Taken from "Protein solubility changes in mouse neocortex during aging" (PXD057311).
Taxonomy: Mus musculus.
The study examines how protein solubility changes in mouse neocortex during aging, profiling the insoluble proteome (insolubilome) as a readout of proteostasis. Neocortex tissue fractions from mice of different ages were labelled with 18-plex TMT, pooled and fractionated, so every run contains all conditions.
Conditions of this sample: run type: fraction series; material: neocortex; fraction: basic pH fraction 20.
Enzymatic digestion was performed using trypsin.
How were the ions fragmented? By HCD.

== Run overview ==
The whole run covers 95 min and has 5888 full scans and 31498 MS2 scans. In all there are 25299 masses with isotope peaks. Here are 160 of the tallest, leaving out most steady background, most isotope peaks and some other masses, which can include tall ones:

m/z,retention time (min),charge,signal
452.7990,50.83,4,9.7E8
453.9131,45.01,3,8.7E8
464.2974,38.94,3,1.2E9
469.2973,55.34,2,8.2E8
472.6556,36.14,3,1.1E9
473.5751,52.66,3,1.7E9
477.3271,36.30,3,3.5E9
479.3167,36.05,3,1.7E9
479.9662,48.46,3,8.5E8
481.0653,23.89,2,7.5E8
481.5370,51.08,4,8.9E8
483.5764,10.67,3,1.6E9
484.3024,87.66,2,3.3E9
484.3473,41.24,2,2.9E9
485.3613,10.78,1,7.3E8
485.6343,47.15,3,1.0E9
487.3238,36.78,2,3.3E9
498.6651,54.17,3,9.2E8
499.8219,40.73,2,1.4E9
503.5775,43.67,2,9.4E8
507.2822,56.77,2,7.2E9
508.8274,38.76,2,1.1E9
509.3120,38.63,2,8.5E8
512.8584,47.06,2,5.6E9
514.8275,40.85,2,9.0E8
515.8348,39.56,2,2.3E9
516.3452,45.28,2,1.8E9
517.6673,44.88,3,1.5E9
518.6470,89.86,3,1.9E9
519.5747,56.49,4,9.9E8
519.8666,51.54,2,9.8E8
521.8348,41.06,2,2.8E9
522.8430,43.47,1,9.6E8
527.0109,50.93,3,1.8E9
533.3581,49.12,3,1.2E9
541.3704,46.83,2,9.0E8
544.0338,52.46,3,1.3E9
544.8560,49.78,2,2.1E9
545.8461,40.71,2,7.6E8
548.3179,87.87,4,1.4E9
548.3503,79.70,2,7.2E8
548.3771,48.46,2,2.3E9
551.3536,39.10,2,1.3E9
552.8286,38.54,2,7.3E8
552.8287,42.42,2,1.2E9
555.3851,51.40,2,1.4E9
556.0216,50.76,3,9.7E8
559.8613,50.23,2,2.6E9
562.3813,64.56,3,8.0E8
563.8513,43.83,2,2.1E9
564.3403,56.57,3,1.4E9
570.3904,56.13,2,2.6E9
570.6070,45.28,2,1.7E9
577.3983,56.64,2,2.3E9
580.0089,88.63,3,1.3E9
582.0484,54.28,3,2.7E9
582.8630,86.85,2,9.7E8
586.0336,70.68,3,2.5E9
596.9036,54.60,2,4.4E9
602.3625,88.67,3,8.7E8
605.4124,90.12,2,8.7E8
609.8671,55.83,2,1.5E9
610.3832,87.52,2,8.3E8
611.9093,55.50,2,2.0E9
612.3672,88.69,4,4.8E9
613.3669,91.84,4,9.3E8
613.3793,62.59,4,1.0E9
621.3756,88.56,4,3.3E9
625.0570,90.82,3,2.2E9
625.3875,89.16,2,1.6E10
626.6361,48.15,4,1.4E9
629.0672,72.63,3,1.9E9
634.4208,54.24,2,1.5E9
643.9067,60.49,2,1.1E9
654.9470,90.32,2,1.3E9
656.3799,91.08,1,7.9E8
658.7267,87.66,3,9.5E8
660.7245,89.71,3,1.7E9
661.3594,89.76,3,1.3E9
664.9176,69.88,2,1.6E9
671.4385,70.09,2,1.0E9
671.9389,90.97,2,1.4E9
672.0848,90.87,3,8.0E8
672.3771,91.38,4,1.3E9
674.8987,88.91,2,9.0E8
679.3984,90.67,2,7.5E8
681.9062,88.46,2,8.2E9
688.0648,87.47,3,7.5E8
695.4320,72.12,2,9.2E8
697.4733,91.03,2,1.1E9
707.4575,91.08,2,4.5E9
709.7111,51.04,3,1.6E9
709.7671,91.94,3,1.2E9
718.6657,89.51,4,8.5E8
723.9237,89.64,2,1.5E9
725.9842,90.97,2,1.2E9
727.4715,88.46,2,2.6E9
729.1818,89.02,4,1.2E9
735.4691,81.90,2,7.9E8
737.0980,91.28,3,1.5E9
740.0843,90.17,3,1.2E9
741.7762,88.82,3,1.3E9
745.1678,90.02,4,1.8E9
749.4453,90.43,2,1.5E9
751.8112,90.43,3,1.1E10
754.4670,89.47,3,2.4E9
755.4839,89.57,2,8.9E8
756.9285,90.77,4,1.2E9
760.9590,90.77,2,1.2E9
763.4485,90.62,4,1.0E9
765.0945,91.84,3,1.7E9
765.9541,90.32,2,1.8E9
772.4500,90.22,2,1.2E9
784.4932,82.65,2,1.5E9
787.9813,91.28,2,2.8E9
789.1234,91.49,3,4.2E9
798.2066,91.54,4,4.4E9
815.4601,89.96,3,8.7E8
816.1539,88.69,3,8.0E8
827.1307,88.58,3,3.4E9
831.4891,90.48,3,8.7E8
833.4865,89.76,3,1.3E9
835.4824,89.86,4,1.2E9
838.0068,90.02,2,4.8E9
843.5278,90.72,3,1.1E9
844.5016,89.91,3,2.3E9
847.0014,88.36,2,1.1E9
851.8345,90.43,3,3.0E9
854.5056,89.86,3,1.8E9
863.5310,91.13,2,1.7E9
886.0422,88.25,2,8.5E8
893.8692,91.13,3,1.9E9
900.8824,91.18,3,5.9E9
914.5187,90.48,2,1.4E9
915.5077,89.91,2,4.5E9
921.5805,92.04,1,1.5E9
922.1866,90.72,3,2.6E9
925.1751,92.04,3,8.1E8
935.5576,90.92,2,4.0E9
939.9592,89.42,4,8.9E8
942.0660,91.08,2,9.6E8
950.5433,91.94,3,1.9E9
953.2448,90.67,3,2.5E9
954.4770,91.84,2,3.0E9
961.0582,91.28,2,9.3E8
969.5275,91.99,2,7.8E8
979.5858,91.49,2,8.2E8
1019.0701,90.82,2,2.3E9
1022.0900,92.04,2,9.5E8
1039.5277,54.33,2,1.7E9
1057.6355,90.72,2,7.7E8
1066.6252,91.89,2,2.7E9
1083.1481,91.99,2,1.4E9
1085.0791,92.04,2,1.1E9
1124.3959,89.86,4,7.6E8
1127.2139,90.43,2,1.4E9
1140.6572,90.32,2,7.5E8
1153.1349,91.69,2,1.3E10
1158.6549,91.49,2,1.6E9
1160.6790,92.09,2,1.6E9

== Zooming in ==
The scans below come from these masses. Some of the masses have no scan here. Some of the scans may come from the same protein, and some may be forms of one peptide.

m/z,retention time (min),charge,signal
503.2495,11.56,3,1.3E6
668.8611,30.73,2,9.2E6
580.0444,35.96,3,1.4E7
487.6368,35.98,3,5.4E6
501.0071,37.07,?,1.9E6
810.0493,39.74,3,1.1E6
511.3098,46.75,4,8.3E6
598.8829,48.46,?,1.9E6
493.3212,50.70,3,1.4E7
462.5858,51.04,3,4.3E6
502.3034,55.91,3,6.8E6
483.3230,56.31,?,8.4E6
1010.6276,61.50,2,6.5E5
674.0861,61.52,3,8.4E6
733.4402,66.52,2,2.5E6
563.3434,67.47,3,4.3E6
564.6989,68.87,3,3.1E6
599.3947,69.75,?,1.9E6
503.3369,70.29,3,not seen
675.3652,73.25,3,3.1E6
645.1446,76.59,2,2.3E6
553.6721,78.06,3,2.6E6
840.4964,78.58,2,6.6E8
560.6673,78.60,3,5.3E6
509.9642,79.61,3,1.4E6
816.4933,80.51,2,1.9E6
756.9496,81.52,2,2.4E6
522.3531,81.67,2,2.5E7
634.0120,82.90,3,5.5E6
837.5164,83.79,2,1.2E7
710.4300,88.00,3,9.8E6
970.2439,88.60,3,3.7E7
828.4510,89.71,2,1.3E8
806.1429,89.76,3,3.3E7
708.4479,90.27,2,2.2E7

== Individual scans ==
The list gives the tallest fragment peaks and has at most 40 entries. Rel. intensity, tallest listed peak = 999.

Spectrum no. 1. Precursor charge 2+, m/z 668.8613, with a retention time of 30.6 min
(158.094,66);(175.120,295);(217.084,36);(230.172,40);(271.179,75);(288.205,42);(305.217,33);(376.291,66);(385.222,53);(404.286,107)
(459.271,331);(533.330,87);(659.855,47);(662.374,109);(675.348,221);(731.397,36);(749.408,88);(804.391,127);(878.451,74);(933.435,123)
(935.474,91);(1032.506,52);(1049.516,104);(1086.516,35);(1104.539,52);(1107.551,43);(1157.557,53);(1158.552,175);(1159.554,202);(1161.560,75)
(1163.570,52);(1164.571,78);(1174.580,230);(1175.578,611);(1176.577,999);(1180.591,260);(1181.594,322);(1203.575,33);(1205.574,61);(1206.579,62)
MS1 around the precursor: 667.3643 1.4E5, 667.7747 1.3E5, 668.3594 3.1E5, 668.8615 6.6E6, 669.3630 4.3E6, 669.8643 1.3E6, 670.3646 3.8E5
Leading candidate: (+304.21)-VEESEGNLR (prob. 0.99)
Source protein: Rootletin (Crocc, Q8CJ40)
Peaks accounted for:
y1-NH3 158.094
y1 175.120
y2-NH3 271.179
y2 288.205
cleaved tag 305.217
a1 376.291
y3-NH3 385.222
b1 404.286
y4 459.271
b2 533.330
parent-H2O²⁺ 659.855
b3 662.374
y6 675.348
b4-H2O 731.397
b4 749.408
y7 804.391
b5 878.451
y8 933.435
b6 935.474
b7 1049.516

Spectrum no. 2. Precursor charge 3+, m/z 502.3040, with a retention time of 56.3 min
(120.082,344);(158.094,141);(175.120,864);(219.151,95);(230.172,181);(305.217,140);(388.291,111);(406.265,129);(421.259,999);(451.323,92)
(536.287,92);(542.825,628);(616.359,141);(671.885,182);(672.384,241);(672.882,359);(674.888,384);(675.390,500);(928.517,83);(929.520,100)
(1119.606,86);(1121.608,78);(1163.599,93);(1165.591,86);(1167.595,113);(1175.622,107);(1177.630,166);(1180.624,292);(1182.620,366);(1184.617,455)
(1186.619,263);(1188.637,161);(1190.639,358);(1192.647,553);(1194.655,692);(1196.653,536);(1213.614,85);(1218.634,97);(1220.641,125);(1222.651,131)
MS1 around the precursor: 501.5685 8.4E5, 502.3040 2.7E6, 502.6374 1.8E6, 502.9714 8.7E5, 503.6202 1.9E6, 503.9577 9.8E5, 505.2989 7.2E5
Leading candidate: (+304.21)-TMK(+304.21)DFVR (prob. 0.99)
Source protein: Tectonin beta-propeller repeat-containing protein 1 (Tecpr1, Q80VP0)
Peaks accounted for:
immonium F 120.082
y1-NH3 158.094
y1 175.120
cleaved tag 305.217
b1 406.265
y3 421.259
y4 536.287
b4²⁺ 542.825
b5²⁺ 616.359

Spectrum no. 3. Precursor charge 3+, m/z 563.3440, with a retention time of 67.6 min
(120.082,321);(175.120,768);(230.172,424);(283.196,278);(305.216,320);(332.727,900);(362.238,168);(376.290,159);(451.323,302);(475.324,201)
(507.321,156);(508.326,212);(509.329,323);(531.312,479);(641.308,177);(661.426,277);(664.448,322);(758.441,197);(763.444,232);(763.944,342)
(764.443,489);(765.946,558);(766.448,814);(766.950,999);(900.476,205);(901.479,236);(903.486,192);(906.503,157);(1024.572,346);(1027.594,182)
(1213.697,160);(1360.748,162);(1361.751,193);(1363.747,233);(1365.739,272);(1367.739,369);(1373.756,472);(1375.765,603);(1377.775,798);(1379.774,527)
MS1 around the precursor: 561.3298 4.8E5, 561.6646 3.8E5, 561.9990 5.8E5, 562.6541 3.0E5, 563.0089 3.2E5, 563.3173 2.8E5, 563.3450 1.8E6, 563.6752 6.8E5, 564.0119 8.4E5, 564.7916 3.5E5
Leading candidate: (+304.21)-GLSVTFDGK(+304.21)R (prob. 0.98)
Source protein: Actin-histidine N-methyltransferase (Setd3, Q91WC0)
Peaks accounted for:
immonium F 120.082
y1 175.120
cleaved tag 305.216
y3²⁺ 332.727
b1 362.238
b2 475.324
b4 661.426
y3 664.448
b7 1024.572
y6 1027.594
y8 1213.697

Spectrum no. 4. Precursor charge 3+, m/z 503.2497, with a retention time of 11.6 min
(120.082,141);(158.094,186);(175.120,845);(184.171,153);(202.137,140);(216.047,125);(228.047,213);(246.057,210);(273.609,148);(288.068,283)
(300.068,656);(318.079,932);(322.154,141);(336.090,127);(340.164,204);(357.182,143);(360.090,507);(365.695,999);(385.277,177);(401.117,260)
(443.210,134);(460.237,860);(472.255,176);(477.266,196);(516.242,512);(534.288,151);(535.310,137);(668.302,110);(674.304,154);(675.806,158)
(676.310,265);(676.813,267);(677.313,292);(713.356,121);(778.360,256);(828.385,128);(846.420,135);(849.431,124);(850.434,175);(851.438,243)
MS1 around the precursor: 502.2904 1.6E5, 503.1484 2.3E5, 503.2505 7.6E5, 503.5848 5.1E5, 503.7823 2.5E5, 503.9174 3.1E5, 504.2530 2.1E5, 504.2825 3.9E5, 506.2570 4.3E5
Leading candidate: (+304.21)-GDGEDNRPGMR (prob. 0.99)
Source protein: Muskelin (Mkln1, O89050)
Peaks accounted for:
y1-NH3 158.094
y1 175.120
y6-NH3²⁺ 357.182
y6²⁺ 365.695
y4-NH3 443.210
y4 460.237
b2 477.266
y9²⁺ 516.242
b3 534.288
y6-NH3 713.356
b5 778.360
y7-NH3 828.385

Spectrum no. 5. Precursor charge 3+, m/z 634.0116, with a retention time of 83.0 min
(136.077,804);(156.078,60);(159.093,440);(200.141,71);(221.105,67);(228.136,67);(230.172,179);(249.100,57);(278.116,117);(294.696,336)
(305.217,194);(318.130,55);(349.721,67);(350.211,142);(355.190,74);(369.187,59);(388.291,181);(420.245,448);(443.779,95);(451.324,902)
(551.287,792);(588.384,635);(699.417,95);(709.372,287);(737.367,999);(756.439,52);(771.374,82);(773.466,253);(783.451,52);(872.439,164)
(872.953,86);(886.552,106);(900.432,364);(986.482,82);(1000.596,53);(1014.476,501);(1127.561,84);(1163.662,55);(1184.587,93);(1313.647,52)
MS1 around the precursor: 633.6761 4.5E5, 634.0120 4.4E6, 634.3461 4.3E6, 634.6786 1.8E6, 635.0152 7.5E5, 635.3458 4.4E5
Leading candidate: (+304.21)-DMWYNLGQHK(+304.21) (prob. 0.99)
Source protein: Dedicator of cytokinesis protein 1 (Dock1, Q8BUR4)
Peaks accounted for:
immonium Y 136.077
immonium W 159.093
int. NL-CO 200.141
int. NL 228.136
int. YN 278.116
y2²⁺ 294.696
cleaved tag 305.217
int. MW 318.130
y3-NH3²⁺ 350.211
b1 420.245
y5²⁺ 443.779
y1 451.324
b2 551.287
y2 588.384
y3-NH3 699.417
a3 709.372
b3 737.367
y4-NH3 756.439
y4 773.466
a4 872.439
y5 886.552
b4 900.432
a5 986.482
y6 1000.596
b5 1014.476
b6 1127.561
y7 1163.662
b7 1184.587

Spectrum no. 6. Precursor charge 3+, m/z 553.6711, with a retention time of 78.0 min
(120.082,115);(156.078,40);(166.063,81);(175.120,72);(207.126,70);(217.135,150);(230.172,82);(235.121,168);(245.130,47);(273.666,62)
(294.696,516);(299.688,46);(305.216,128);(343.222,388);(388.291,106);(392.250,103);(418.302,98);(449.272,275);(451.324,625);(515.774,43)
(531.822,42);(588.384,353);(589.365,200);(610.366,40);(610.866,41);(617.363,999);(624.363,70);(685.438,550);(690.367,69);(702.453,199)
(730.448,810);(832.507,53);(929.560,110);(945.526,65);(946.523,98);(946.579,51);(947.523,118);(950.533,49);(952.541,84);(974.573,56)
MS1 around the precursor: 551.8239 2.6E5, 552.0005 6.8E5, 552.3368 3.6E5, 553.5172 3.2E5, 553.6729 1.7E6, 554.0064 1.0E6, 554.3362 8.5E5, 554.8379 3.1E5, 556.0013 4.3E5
Leading candidate: (+304.21)-SGPALPFPHK(+304.21) (prob. 0.99)
Source protein: Nuclear factor related to kappa-B-binding protein (Nfrkb, Q6PIJ4)
Peaks accounted for:
immonium F 120.082
int. PH-CO 207.126
int. PF-CO 217.135
int. PH 235.121
int. PF 245.130
y2²⁺ 294.696
cleaved tag 305.216
y3²⁺ 343.222
b1 392.250
b2 449.272
y1 451.324
y2 588.384
a4 589.365
b4 617.363
y3 685.438
a5 702.453
b5 730.448
y4 832.507
y5 929.560
a7 946.579
b7 974.573

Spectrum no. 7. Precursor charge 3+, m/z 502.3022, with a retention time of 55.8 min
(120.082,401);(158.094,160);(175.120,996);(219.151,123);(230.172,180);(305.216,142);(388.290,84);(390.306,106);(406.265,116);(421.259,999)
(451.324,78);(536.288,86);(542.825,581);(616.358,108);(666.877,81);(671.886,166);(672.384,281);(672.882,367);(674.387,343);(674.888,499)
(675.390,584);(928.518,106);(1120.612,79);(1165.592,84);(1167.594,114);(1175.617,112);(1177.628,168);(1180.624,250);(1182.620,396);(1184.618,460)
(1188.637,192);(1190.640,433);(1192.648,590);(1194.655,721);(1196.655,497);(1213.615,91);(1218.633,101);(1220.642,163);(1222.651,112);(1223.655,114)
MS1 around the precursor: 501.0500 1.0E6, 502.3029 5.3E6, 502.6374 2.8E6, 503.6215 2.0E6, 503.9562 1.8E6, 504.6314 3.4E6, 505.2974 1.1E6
Same precursor as scan 2. Recurring here: scan 2's b1, b4²⁺, b5²⁺, y1, y3 and y4.
Leading candidate: (+304.21)-TMK(+304.21)DFVR (prob. 0.98)
Source protein: Tectonin beta-propeller repeat-containing protein 1 (Tecpr1, Q80VP0)
Peaks accounted for:
immonium F 120.082
y1-NH3 158.094
y1 175.120
cleaved tag 305.216
b1 406.265
y3 421.259
y4 536.288
b4²⁺ 542.825
b5²⁺ 616.358

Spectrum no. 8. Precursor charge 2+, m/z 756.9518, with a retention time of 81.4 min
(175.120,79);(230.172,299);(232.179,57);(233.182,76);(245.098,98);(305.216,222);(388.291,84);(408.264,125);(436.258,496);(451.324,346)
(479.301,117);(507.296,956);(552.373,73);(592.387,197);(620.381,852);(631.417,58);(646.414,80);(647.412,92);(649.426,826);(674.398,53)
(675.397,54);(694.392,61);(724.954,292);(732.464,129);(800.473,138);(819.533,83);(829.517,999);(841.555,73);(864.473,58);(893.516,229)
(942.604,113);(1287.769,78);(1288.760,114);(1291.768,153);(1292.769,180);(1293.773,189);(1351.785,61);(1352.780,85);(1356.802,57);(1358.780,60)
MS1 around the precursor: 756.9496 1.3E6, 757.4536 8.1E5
Leading candidate: (+304.21)-MALPM(+15.99)PTK(+304.21) (prob. 0.99)
Source protein: Disco-interacting protein 2 homolog B (Dip2b, Q3UH60)
Peaks accounted for:
int. PM(+15.99) 245.098
cleaved tag 305.216
a1 408.264
b1 436.258
y1 451.324
a2 479.301
b2 507.296
y2 552.373
a3 592.387
b3 620.381
y3-H2O 631.417
y3 649.426
parent-CH4SO²⁺ 724.954
y4-CH4SO 732.464
b5-CH4SO 800.473
y5-CH4SO 829.517
b5 864.473
y5 893.516
y6-CH4SO 942.604

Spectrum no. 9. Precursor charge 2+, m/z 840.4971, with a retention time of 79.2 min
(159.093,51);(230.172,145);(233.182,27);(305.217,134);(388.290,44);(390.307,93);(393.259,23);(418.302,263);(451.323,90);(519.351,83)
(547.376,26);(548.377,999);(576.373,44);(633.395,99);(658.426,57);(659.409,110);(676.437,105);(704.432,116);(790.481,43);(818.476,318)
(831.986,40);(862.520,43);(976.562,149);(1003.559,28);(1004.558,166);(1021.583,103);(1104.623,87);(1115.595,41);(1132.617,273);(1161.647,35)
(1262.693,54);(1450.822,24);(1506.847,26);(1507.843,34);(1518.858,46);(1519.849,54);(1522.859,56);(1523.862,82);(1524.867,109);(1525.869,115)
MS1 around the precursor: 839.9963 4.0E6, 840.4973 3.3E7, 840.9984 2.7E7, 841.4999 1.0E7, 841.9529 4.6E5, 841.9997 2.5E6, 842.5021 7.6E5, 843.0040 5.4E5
Leading candidate: (+304.21)-LTGGANWQPK(+304.21) (prob. 0.99)
Source protein: Clathrin coat assembly protein AP180 (Snap91, Q61548)
Peaks accounted for:
immonium W 159.093
cleaved tag 305.217
a1 390.307
b1 418.302
y1 451.323
b2 519.351
y2 548.377
b3 576.373
b4 633.395
y3-H2O 658.426
y3-NH3 659.409
y3 676.437
b5 704.432
a6 790.481
b6 818.476
parent-NH3²⁺ 831.986
y4 862.520
y5 976.562
b7 1004.558
y7 1104.623
b8-NH3 1115.595
b8 1132.617
y8 1161.647
y9 1262.693

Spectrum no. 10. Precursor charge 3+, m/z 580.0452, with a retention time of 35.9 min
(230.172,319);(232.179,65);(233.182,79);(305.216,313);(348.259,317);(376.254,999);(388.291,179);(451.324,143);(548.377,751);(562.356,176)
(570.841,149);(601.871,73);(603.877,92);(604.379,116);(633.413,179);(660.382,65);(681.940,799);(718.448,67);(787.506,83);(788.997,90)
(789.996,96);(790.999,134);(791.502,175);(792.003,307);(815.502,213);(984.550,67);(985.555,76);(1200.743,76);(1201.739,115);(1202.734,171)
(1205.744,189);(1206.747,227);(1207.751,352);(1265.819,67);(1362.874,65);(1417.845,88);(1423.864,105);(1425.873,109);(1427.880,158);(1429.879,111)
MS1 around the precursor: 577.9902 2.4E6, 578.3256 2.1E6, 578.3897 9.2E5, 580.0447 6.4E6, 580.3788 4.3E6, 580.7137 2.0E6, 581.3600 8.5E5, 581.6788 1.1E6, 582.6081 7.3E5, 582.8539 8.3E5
Leading candidate: (+304.21)-APPTSK(+304.21)PK(+304.21) (prob. 0.98)
Source protein: Ankyrin repeat and SAM domain-containing protein 1A (Anks1a, P59672)
Peaks accounted for:
cleaved tag 305.216
a1 348.259
b1 376.254
y1 451.324
y2 548.377
y6²⁺ 633.413
y7²⁺ 681.940
int. PTSK(+304.21) 718.448
int. PPTSK(+304.21) 815.502
y6 1265.819
y7 1362.874

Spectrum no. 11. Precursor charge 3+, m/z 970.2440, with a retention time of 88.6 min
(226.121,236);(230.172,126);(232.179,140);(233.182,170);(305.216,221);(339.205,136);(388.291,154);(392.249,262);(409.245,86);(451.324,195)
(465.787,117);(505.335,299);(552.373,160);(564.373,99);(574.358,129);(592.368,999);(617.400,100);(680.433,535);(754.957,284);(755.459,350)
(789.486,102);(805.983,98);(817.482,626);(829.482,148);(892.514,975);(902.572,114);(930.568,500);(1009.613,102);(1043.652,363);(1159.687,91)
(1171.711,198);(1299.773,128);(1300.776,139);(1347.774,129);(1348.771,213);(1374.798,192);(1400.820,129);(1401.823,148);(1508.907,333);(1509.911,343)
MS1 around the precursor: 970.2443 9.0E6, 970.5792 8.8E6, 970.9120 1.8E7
Leading candidate: (+304.21)-SLSPQLLQQTPSK(+304.21)PDGATK(+304.21) (prob. 0.99)
Source protein: SH3 and multiple ankyrin repeat domains protein 2 (Shank2, Q80Z38)
Peaks accounted for:
int. PQ 226.121
cleaved tag 305.216
int. PQL 339.205
b1 392.249
y1 451.324
b2 505.335
y2 552.373
a3 564.373
b3-H2O 574.358
b3 592.368
int. PSK(+304.21) 617.400
y4 680.433
y9²⁺ 754.957
y9²⁺ isotope 755.459
a5 789.486
b5 817.482
int. PSK(+304.21)PD 829.482
y6 892.514
a6 902.572
b6 930.568
b7 1043.652
b8 1171.711
b9 1299.773
b9 isotope 1300.776
b10 1400.820
b10 isotope 1401.823
y9 1508.907
y9 isotope 1509.911

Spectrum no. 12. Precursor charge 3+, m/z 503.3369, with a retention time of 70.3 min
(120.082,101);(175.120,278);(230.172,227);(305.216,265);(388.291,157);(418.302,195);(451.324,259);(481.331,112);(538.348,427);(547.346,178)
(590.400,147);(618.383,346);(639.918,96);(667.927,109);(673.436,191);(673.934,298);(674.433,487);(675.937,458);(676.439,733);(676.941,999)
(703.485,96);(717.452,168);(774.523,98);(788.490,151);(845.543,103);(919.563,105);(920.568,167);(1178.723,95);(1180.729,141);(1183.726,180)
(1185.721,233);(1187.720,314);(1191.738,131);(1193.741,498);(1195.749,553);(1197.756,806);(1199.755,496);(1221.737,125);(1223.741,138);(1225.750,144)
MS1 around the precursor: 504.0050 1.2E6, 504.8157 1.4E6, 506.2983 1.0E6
Leading candidate: (+304.21)-LEAVALRK(+304.21) (prob. 0.99)
Source protein: Sorting nexin-30 (Snx30, Q8CE50)
Peaks accounted for:
cleaved tag 305.216
b1 418.302
y1 451.324
y6²⁺ 481.331
b2 547.346
y2-NH3 590.400
b3 618.383
y3-NH3 703.485
b4 717.452
y4-NH3 774.523
b5 788.490

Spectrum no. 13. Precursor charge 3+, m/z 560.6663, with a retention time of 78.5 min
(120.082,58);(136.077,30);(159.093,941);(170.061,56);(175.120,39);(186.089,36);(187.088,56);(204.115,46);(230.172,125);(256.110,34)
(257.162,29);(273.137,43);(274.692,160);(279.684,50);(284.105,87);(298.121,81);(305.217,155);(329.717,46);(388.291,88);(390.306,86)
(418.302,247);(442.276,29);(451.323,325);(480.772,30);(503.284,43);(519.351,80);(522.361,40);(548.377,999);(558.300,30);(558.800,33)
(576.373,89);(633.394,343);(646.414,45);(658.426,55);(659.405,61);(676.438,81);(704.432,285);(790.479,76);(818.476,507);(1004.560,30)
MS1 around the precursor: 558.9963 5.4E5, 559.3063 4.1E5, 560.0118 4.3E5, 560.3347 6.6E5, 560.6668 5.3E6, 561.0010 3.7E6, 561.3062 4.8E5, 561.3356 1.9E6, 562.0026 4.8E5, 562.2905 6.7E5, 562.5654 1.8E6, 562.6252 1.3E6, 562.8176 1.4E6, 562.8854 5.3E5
Same neutral mass as scan 9, in a different charge state. Shared peaks include scan 9's b3, b4, b5, b6, b7, y1, y2 and y3.
Leading candidate: (+304.21)-LTGGANWQPK(+304.21) (prob. 0.99)
Source protein: Clathrin coat assembly protein AP180 (Snap91, Q61548)
Peaks accounted for:
immonium W 159.093
int. AN 186.089
y2²⁺ 274.692
cleaved tag 305.217
a1 390.306
b1 418.302
y1 451.323
b2 519.351
y2 548.377
b3 576.373
b4 633.394
y3-H2O 658.426
y3-NH3 659.405
y3 676.438
b5 704.432
a6 790.479
b6 818.476
b7 1004.560

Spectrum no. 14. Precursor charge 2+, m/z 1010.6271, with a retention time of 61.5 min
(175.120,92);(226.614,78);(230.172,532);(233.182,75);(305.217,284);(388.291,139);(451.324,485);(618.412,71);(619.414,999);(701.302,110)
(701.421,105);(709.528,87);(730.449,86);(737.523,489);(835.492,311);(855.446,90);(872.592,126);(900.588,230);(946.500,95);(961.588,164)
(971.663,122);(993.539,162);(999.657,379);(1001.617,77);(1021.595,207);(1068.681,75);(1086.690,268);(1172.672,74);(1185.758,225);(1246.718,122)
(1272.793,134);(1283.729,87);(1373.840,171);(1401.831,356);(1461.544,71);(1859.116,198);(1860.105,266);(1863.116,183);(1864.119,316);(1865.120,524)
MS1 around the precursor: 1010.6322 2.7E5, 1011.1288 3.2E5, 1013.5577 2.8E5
Leading candidate: (+304.21)-K(+304.21)YVSVSEPAK(+304.21) (prob. 0.99)
Source protein: Phospholipase A-2-activating protein (Plaa, P27612)
Peaks accounted for:
cleaved tag 305.217
y1 451.324
y3 619.414
b7²⁺ 701.421
a1 709.528
y4-H2O 730.449
b1 737.523
y5 835.492
a2 872.592
b2 900.588
a3 971.663
b3 999.657
parent-H2O²⁺ 1001.617
y7 1021.595
b4-H2O 1068.681
b4 1086.690
b5 1185.758
b6 1272.793
y9 1283.729
a7 1373.840
b7 1401.831

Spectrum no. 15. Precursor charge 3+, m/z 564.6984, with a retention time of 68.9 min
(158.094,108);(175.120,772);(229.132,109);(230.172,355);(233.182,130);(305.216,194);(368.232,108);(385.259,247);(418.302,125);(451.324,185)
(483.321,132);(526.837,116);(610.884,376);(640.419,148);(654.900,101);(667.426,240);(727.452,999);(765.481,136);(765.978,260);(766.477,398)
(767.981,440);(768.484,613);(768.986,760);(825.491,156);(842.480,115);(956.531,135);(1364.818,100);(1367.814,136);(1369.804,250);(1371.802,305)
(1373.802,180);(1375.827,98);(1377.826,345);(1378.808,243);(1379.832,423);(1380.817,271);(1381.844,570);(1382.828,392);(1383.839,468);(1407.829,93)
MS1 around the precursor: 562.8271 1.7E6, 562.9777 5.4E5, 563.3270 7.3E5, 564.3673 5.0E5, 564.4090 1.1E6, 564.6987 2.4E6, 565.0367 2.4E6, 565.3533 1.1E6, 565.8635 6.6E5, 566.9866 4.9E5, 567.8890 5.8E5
Leading candidate: (+304.21)-LK(+304.21)DSPALIAR (prob. 0.99)
Source protein: Pentatricopeptide repeat-containing protein 2, mitochondrial (Ptcd2, Q8R3K3)
Peaks accounted for:
y1-NH3 158.094
y1 175.120
y2-NH3 229.132
cleaved tag 305.216
b1 418.302
b3²⁺ 483.321
b4²⁺ 526.837
b6²⁺ 610.884
y6 640.419
b7²⁺ 667.426
y7 727.452
y8 842.480

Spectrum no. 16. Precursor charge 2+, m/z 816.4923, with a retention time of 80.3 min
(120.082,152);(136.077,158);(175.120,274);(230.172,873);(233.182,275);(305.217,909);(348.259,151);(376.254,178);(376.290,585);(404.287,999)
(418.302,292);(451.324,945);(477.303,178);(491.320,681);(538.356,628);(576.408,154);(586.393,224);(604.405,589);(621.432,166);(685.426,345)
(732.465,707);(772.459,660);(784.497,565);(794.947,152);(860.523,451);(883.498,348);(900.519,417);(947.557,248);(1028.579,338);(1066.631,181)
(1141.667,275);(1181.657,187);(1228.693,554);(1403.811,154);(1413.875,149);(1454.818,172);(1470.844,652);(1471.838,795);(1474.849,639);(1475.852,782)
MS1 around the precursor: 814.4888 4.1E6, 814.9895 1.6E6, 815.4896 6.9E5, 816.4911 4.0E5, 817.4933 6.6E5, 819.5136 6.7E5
Leading candidate: (+304.21)-VSLQQSFSK(+304.21) (prob. 0.99)
Source protein: Disco-interacting protein 2 homolog B (Dip2b, Q3UH60)
Peaks accounted for:
immonium F 120.082
cleaved tag 305.217
a1 376.290
b1 404.287
y1 451.324
b2 491.320
y2 538.356
a3 576.408
b3-H2O 586.393
b3 604.405
y3 685.426
b4 732.465
y4 772.459
b5 860.523
y5-NH3 883.498
y5 900.519
b6 947.557
y6 1028.579
y7 1141.667
b8 1181.657
y8 1228.693

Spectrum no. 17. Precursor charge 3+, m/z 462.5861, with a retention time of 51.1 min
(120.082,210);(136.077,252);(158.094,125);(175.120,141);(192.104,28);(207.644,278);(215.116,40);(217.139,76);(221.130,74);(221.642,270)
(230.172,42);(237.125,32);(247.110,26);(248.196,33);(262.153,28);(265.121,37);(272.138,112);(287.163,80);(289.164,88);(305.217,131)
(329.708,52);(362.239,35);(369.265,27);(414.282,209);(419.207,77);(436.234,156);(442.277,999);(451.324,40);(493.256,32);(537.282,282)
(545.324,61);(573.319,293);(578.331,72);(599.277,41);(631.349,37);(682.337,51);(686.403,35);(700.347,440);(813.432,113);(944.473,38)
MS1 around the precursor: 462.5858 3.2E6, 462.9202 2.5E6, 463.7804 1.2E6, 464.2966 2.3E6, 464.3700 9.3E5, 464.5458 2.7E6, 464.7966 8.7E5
Leading candidate: (+304.21)-HMIYTFGGR (prob. 0.99)
Source protein: Muskelin (Mkln1, O89050)
Peaks accounted for:
immonium F 120.082
immonium Y 136.077
y1-NH3 158.094
y1 175.120
y2-NH3 215.116
b1²⁺ 221.642
int. YT-CO 237.125
int. YT-H2O 247.110
int. YT 265.121
y3-NH3 272.138
b2²⁺ 287.163
y3 289.164
cleaved tag 305.217
a1 414.282
y4-NH3 419.207
y4 436.234
b1 442.277
y5 537.282
a2 545.324
b2 573.319
y6-H2O 682.337
b3 686.403
y6 700.347
y7 813.432
y8 944.473

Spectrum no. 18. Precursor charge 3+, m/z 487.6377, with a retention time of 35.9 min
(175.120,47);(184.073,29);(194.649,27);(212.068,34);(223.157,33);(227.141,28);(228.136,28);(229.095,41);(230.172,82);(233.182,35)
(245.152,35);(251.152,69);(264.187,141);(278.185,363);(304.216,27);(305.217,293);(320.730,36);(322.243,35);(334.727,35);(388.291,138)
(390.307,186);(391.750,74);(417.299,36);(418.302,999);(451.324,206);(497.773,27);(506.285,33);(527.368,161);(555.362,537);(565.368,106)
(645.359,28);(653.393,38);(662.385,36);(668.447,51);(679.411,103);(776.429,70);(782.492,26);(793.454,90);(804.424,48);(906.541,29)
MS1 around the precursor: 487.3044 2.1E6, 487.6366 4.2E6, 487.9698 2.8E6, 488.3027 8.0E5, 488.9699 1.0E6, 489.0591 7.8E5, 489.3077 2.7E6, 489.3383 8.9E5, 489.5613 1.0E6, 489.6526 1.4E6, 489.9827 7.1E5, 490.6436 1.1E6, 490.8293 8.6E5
Leading candidate: (+304.21)-LHLNNNK(+304.21) (prob. 0.85) / (+304.21)-LHINNNK(+304.21) (prob. 0.15)
Source protein: SLIT and NTRK-like protein 5 (Slitrk5, Q810B7) (or a close relative)
Peaks accounted for under the best match:
int. HL-CO 223.157
int. LN 228.136
int. NN 229.095
int. HL 251.152
b2²⁺ 278.185
cleaved tag 305.217
b3²⁺ 334.727
a1 390.307
b4²⁺ 391.750
b1 418.302
y1 451.324
a2 527.368
b2 555.362
y2 565.368
y3-NH3 662.385
b3 668.447
y3 679.411
y4-NH3 776.429
b4 782.492
y4 793.454
y5 906.541

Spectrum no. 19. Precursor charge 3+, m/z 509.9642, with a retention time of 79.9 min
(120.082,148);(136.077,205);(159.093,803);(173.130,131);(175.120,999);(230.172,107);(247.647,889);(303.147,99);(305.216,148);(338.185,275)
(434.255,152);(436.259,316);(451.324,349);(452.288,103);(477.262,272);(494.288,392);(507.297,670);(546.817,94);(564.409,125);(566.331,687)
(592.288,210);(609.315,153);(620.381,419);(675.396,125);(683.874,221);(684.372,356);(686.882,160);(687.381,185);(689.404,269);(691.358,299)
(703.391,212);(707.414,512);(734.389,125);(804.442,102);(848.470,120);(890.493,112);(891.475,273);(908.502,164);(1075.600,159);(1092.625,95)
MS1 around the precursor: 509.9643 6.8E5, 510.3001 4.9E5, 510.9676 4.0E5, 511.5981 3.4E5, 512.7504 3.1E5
Leading candidate: (+304.21)-MALSIVDYRR (prob. 0.99)
Source protein: Endonuclease/exonuclease/phosphatase family domain-containing protein 1 (Eepd1, Q3TGW2)
Peaks accounted for:
immonium Y 136.077
y1 175.120
y3²⁺ 247.647
cleaved tag 305.216
b1 436.259
y3-NH3 477.262
y3 494.288
b2 507.297
y9²⁺ 546.817
y4-NH3 592.288
y4 609.315
b3 620.381
b4-H2O 689.404
y5-NH3 691.358
b4 707.414
y6-NH3 804.442
y7-H2O 890.493
y7-NH3 891.475
y7 908.502
y9-NH3 1075.600
y9 1092.625

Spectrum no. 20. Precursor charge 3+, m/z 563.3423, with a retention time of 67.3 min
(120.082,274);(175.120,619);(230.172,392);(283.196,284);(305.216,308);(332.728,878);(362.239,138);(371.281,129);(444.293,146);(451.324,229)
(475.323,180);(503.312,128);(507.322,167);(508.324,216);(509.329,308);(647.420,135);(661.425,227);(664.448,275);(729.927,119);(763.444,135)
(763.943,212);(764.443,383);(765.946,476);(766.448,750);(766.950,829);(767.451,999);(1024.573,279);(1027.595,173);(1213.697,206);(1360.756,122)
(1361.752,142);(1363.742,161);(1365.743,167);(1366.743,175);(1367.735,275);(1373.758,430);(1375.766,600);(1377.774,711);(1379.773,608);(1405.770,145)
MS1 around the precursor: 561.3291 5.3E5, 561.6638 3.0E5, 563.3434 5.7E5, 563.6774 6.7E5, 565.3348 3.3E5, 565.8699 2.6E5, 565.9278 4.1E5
The same precursor as scan 3 and at about the same time. Recurring here: scan 3's b2, b4, b7, y1, y3, y3²⁺, y6 and y8.
Leading candidate: (+304.21)-GLSVTFDGK(+304.21)R (prob. 0.99)
Source protein: Actin-histidine N-methyltransferase (Setd3, Q91WC0)
Peaks accounted for:
immonium F 120.082
y1 175.120
cleaved tag 305.216
y3²⁺ 332.728
b1 362.239
b2 475.323
y3-NH3 647.420
b4 661.425
y3 664.448
b7 1024.573
y6 1027.595
y8 1213.697

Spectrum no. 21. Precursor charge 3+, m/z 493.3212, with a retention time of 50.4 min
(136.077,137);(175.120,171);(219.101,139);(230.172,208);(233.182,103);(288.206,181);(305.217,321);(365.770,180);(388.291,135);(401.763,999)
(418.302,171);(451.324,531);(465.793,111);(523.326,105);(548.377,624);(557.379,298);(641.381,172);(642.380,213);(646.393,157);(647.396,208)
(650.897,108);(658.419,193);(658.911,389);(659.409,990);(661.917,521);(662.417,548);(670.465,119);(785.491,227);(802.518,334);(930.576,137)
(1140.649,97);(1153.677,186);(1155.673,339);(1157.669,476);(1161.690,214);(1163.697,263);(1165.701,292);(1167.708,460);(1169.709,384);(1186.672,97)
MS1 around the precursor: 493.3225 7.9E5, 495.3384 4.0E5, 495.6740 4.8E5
Leading candidate: (+304.21)-LRLDQPK(+304.21) (prob. 0.95)
Source protein: RNA-binding protein 15 (Rbm15, Q0VBL3) (or a close relative)
Peaks accounted for:
cleaved tag 305.217
b4²⁺ 401.763
b1 418.302
y1 451.324
b5²⁺ 465.793
y2 548.377
b2-NH3 557.379
y3-NH3 659.409
b3-NH3 670.465
b4-NH3 785.491
b4 802.518
b5 930.576

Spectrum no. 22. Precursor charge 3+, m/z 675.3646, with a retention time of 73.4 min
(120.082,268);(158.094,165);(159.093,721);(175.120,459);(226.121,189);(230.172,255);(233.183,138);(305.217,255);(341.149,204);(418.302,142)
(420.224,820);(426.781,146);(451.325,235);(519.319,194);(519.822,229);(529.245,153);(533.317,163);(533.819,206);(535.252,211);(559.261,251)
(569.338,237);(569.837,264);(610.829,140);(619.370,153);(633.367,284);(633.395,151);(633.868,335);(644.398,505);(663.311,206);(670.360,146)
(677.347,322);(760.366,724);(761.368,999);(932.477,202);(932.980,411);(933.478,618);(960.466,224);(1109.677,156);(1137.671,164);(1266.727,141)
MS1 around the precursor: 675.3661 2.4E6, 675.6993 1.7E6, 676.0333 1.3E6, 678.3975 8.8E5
Leading candidate: (+304.21)-RLASFWAQPQDASSR (prob. 0.90)
Source protein: Acylglycerol kinase, mitochondrial (Agk, Q9ESW4)
Peaks accounted for:
immonium F 120.082
y1-NH3 158.094
immonium W 159.093
y1 175.120
cleaved tag 305.217
int. PQD 341.149
y4 420.224
b6²⁺ 533.317
b6²⁺ isotope 533.819
y5 535.252
y6 663.311
y7 760.366

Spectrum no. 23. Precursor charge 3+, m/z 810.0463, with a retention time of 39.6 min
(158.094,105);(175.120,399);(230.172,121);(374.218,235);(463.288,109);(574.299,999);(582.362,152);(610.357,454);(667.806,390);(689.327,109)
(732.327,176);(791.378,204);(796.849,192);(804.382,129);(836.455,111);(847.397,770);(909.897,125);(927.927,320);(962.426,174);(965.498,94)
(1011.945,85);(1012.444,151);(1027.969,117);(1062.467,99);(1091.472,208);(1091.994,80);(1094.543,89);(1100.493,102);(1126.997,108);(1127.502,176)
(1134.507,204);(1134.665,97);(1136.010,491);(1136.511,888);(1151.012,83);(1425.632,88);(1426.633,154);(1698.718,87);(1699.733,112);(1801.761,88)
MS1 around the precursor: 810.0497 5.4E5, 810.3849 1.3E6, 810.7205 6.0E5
Leading candidate: (+304.21)-TGFPEEESREDGTDAEQAR (prob. 0.90)
Source protein: Transport and Golgi organization protein 1 homolog (Mia3, Q8BI84)
Peaks accounted for:
y1-NH3 158.094
y1 175.120
y3 374.218
b2 463.288
y5 574.299
a3 582.362
b3 610.357
y12²⁺ 667.806
y6 689.327
y13²⁺ 732.327
b11²⁺ 791.378
y14²⁺ 796.849
parent-NH3³⁺ 804.382
b5 836.455
y8 847.397
y16²⁺ 909.897
b14²⁺ 927.927
y9 962.426
b6 965.498
y18²⁺ 1011.945
y18²⁺ isotope 1012.444
b16²⁺ 1027.969
y10 1091.472
b17²⁺ 1091.994
b7 1094.543
y16-NH3 1801.761

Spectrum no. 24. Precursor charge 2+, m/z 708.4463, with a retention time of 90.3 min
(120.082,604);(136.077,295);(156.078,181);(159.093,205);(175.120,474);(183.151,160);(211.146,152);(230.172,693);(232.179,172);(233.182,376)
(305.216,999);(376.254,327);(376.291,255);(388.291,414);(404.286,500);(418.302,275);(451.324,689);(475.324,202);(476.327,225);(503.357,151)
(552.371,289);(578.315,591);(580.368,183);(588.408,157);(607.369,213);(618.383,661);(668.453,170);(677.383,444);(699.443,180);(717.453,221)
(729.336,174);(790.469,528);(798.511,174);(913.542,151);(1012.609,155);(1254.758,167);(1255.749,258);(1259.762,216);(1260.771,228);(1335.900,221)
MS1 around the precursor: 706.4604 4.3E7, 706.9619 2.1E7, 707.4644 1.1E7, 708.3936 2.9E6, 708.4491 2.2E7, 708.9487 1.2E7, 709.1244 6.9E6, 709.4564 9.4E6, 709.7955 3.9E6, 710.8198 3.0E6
Leading candidate: (+304.21)-VVDVFTK(+304.21) (prob. 0.99)
Source protein: N-acetyltransferase 8F1 (Nat8f1, Q9JIZ0)
Peaks accounted for:
immonium F 120.082
cleaved tag 305.216
a1 376.291
b1 404.286
y1 451.324
b2 503.357
y2 552.371
b3 618.383
y3 699.443
b4 717.453
y4 798.511
y5 913.542
y6 1012.609

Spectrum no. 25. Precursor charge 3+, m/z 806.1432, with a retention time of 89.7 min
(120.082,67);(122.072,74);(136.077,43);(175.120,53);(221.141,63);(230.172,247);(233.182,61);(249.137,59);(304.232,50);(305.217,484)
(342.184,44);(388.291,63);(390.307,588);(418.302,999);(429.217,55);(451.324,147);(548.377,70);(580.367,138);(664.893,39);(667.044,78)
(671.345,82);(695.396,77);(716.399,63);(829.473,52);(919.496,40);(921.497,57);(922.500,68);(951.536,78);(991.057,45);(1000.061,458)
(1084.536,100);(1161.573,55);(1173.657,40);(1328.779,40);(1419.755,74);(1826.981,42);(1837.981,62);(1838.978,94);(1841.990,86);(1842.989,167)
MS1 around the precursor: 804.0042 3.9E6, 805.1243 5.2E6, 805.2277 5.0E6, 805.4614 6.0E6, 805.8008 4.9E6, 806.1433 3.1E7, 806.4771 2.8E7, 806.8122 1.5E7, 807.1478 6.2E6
Leading candidate: (+304.21)-IPPFSLESNK(+304.21)DEK(+304.21) (prob. 0.99)
Source protein: Polymerase delta-interacting protein 2 (Poldip2, Q91VA6)
Peaks accounted for:
immonium F 120.082
cleaved tag 305.217
int. PPF 342.184
a1 390.307
b1 418.302
int. PPFS 429.217
y1 451.324
y2 580.367
y6²⁺ 664.893
y12³⁺ 667.044
int. PPFSLE 671.345
y3 695.396
y9²⁺ 829.473
y11²⁺ 951.536
y12-H2O²⁺ 991.057
y12²⁺ 1000.061
y6 1328.779

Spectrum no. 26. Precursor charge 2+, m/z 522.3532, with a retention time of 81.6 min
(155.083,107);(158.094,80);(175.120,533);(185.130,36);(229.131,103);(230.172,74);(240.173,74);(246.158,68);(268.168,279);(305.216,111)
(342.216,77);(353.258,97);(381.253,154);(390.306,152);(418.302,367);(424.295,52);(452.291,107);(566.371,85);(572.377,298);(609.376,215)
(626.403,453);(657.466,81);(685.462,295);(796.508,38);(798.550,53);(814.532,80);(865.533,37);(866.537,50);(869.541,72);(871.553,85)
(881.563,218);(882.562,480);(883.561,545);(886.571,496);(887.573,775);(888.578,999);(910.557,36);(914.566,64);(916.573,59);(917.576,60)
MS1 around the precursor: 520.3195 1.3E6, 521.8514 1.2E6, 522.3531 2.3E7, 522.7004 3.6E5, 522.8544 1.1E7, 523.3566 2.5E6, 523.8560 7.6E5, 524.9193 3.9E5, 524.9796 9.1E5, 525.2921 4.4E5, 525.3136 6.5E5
Leading candidate: (+304.21)-LPGIIAR (prob. 0.40) / (+304.21)-LPGILAR (prob. 0.40)
Source protein: Histamine N-methyltransferase (Hnmt, Q91VF2) (or a close relative), if the peptide is right
Peaks accounted for under the best match:
y1-NH3 158.094
y1 175.120
y2-NH3 229.131
y2 246.158
int. PGI 268.168
cleaved tag 305.216
y3-NH3 342.216
int. PGII 381.253
a1 390.306
b1 418.302
int. PGIIA 452.291
b3 572.377
y6-NH3 609.376
y6 626.403
a4 657.466
b4 685.462
b5 798.550

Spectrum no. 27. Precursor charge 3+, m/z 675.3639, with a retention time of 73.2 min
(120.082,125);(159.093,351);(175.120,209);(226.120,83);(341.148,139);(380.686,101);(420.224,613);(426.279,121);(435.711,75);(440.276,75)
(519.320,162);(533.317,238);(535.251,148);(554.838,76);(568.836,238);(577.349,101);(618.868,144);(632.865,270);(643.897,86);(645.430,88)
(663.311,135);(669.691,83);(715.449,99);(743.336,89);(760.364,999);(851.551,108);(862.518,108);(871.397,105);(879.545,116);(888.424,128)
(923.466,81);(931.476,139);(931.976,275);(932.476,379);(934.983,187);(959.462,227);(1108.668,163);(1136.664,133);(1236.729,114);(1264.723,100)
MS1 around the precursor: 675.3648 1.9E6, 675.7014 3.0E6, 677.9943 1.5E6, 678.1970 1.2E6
Same precursor as scan 22 and at about the same time. Recurring here: scan 22's b6²⁺, y1, y4, y5, y6 and y7.
Leading candidate: (+304.21)-RLASFWAQPQDASSR (prob. 0.99)
Source protein: Acylglycerol kinase, mitochondrial (Agk, Q9ESW4)
Peaks accounted for:
immonium F 120.082
immonium W 159.093
y1 175.120
int. QP 226.120
int. PQD 341.148
y7²⁺ 380.686
y4 420.224
y8-H2O²⁺ 435.711
b5²⁺ 440.276
b6²⁺ 533.317
y5 535.251
b7²⁺ 568.836
b8²⁺ 632.865
y6 663.311
parent-NH3³⁺ 669.691
b4-NH3 715.449
y7-NH3 743.336
y7 760.364
a5 851.551
b5-NH3 862.518
y8-NH3 871.397
b5 879.545
y8 888.424
y9 959.462
a7 1108.668
b7 1136.664
a8 1236.729
b8 1264.723

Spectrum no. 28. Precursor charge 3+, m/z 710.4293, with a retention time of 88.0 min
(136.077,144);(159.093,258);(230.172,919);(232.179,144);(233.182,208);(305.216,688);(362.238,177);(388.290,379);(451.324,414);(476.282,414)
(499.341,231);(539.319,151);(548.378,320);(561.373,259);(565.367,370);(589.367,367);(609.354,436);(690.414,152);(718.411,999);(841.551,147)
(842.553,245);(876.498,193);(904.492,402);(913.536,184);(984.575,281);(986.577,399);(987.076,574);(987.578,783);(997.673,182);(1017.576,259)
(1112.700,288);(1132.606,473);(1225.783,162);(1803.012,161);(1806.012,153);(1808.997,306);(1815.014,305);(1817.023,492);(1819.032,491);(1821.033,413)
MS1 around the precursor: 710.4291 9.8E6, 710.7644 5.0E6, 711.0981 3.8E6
Leading candidate: (+304.21)-GNLEWLDK(+304.21)NK(+304.21) (prob. 0.99)
Source protein: Vacuolar protein-sorting-associated protein 25 (Vps25, Q9CQ80)
Peaks accounted for:
immonium W 159.093
cleaved tag 305.216
b1 362.238
y1 451.324
b2 476.282
y3²⁺ 499.341
a3 561.373
y2 565.367
b3 589.367
a4 690.414
b4 718.411
a5 876.498
b5 904.492
y3 997.673
b6 1017.576
y4 1112.700
b7 1132.606
y5 1225.783

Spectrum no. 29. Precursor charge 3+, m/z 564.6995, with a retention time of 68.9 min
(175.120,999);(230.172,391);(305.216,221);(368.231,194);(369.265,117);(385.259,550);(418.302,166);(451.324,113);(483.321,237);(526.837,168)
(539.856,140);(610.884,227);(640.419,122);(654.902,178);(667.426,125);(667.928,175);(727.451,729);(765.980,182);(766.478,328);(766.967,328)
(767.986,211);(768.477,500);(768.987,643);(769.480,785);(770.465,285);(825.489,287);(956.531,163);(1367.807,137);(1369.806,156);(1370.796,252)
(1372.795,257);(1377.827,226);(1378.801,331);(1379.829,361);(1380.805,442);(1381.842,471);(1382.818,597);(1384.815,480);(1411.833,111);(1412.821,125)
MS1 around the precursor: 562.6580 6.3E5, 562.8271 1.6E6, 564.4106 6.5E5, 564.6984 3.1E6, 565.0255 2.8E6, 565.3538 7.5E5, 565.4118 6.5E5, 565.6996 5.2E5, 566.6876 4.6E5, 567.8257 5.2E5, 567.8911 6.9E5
Same precursor as scan 15 and at about the same time. Shared peaks include scan 15's b1, b3²⁺, b4²⁺, b6²⁺, b7²⁺, y1, y6 and y7.
Leading candidate: (+304.21)-LK(+304.21)DSPALIAR (prob. 0.99)
Source protein: Pentatricopeptide repeat-containing protein 2, mitochondrial (Ptcd2, Q8R3K3)
Peaks accounted for:
y1 175.120
cleaved tag 305.216
b1 418.302
b3²⁺ 483.321
b4²⁺ 526.837
b6²⁺ 610.884
y6 640.419
b7²⁺ 667.426
b7²⁺ isotope 667.928
y7 727.451

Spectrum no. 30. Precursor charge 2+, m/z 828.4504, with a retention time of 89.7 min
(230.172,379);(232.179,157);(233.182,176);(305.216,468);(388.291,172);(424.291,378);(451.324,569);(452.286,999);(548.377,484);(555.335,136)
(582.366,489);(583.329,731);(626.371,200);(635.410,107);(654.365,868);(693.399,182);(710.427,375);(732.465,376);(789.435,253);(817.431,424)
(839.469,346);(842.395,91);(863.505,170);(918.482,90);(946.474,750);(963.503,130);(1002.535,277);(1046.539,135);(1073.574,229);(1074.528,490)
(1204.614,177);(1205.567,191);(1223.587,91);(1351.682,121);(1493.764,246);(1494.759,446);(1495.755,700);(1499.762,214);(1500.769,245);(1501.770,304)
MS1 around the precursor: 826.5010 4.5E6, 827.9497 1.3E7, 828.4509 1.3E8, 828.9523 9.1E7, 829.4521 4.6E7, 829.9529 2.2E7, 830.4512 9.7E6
Leading candidate: (+304.21)-FMAYEQMK(+304.21) (prob. 0.99)
Source protein: Mitochondrial adenyl nucleotide antiporter SLC25A25 (Slc25a25, A2ASZ8)
Peaks accounted for:
cleaved tag 305.216
a1 424.291
y1 451.324
b1 452.286
a2 555.335
y2 582.366
b2 583.329
a3 626.371
b3 654.365
y3-NH3 693.399
y3 710.427
a4 789.435
b4 817.431
y4 839.469
a5 918.482
b5 946.474
y5 1002.535
a6 1046.539
y6 1073.574
b6 1074.528
y7 1204.614
b7 1205.567

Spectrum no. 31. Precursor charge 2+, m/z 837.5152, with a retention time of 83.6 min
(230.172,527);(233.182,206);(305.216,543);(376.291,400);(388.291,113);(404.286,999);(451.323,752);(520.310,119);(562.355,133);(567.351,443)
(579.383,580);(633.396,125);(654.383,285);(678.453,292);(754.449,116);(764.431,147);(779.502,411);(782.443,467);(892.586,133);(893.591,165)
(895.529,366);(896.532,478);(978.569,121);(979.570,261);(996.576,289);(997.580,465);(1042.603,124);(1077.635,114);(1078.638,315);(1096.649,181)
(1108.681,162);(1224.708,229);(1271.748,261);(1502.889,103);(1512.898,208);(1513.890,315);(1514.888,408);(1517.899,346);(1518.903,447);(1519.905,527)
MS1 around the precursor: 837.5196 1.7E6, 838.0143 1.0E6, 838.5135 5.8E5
Leading candidate: (+304.21)-VYSQLTVQK(+304.21) (prob. 0.99)
Source protein: Epidermal growth factor receptor kinase substrate 8-like protein 2 (Eps8l2, Q99K30)
Peaks accounted for:
cleaved tag 305.216
a1 376.291
b1 404.286
y1 451.323
y2-NH3 562.355
b2 567.351
y2 579.383
b3 654.383
y3 678.453
a4 754.449
b4-H2O 764.431
y4 779.502
b4 782.443
y5 892.586
b5 895.529
b6-H2O 978.569
b6 996.576
b7-H2O 1077.635

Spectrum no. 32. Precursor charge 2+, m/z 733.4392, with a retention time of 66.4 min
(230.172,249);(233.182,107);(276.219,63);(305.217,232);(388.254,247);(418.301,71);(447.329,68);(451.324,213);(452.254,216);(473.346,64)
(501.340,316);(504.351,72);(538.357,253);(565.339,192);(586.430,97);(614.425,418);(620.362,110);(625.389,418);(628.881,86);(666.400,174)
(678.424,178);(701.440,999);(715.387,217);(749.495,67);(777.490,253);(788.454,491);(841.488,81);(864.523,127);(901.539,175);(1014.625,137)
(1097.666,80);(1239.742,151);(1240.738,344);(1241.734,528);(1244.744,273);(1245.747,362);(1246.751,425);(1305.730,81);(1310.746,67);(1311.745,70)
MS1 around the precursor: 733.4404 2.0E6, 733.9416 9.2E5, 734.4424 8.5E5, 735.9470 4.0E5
Leading candidate: (+304.21)-M(+15.99)LIYSSK(+304.21) (prob. 0.50) / (+304.21)-M(+15.99)LLYSSK(+304.21) (prob. 0.50)
Source protein: Golgi reassembly-stacking protein 2 (Gorasp2, Q99JX3) (or a close relative)
Peaks accounted for under the best match:
cleaved tag 305.217
y1 451.324
b1 452.254
b2-CH4SO 501.340
y2 538.357
b2 565.339
b3-CH4SO 614.425
y3 625.389
b3 678.424
parent-CH4SO²⁺ 701.440
b4-CH4SO 777.490
y4 788.454
b4 841.488
b5-CH4SO 864.523
y5 901.539
y6 1014.625

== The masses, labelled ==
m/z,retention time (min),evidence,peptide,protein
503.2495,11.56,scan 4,(+304.21)-GDGEDNRPGMR,Mkln1
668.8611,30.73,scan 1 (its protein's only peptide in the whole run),(+304.21)-VEESEGNLR,Crocc (rests on one peptide)
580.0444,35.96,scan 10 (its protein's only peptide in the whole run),(+304.21)-APPTSK(+304.21)PK(+304.21),Anks1a (rests on one peptide)
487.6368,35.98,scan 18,(+304.21)-LHLNNNK(+304.21),Slitrk5 (or a close relative)
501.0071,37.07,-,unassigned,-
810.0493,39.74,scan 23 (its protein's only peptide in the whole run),(+304.21)-TGFPEEESREDGTDAEQAR,Mia3 (rests on one peptide)
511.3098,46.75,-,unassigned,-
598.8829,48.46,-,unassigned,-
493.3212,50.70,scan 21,(+304.21)-LRLDQPK(+304.21),Rbm15 (or a close relative)
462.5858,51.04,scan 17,(+304.21)-HMIYTFGGR,Mkln1
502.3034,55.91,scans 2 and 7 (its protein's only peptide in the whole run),(+304.21)-TMK(+304.21)DFVR,Tecpr1 (rests on one peptide)
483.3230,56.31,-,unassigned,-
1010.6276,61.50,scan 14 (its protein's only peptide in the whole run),(+304.21)-K(+304.21)YVSVSEPAK(+304.21),Plaa (rests on one peptide)
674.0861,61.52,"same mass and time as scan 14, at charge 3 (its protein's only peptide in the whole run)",(+304.21)-K(+304.21)YVSVSEPAK(+304.21),Plaa (rests on one peptide)
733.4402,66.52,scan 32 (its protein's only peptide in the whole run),(+304.21)-M(+15.99)LIYSSK(+304.21) (I or L uncertain),Gorasp2 (or a close relative) (rests on one peptide)
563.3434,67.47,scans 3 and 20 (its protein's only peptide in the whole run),(+304.21)-GLSVTFDGK(+304.21)R,Setd3 (rests on one peptide)
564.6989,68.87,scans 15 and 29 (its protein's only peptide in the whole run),(+304.21)-LK(+304.21)DSPALIAR,Ptcd2 (rests on one peptide)
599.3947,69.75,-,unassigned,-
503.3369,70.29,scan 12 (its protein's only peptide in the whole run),(+304.21)-LEAVALRK(+304.21),Snx30 (rests on one peptide)
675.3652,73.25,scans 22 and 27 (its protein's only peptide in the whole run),(+304.21)-RLASFWAQPQDASSR,Agk (rests on one peptide)
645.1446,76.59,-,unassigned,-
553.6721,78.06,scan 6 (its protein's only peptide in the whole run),(+304.21)-SGPALPFPHK(+304.21),Nfrkb (rests on one peptide)
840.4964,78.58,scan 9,(+304.21)-LTGGANWQPK(+304.21),Snap91
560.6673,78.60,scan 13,(+304.21)-LTGGANWQPK(+304.21),Snap91
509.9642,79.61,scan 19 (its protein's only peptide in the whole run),(+304.21)-MALSIVDYRR,Eepd1 (rests on one peptide)
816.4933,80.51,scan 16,(+304.21)-VSLQQSFSK(+304.21),Dip2b
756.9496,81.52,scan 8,(+304.21)-MALPM(+15.99)PTK(+304.21),Dip2b
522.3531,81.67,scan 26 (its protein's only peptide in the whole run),(+304.21)-LPGIIAR (only a guess),"Hnmt (or a close relative), if the peptide is right (rests on one peptide)"
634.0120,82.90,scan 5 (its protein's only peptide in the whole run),(+304.21)-DMWYNLGQHK(+304.21),Dock1 (rests on one peptide)
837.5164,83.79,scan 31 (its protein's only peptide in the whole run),(+304.21)-VYSQLTVQK(+304.21),Eps8l2 (rests on one peptide)
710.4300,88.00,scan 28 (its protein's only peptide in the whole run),(+304.21)-GNLEWLDK(+304.21)NK(+304.21),Vps25 (rests on one peptide)
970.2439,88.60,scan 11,(+304.21)-SLSPQLLQQTPSK(+304.21)PDGATK(+304.21),Shank2
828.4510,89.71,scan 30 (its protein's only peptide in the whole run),(+304.21)-FMAYEQMK(+304.21),Slc25a25 (rests on one peptide)
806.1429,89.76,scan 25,(+304.21)-IPPFSLESNK(+304.21)DEK(+304.21),Poldip2
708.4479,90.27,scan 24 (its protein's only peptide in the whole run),(+304.21)-VVDVFTK(+304.21),Nat8f1 (rests on one peptide)

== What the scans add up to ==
- Scans 4 and 17: 2 peptides of Muskelin (Mkln1, O89050). These scans cover residues 261-271 and 399-407 of its 735 residues.
- Scans 8 and 16: 2 peptides of Disco-interacting protein 2 homolog B (Dip2b, Q3UH60). These scans cover residues 118-125 and 1290-1298 of its 1574 residues.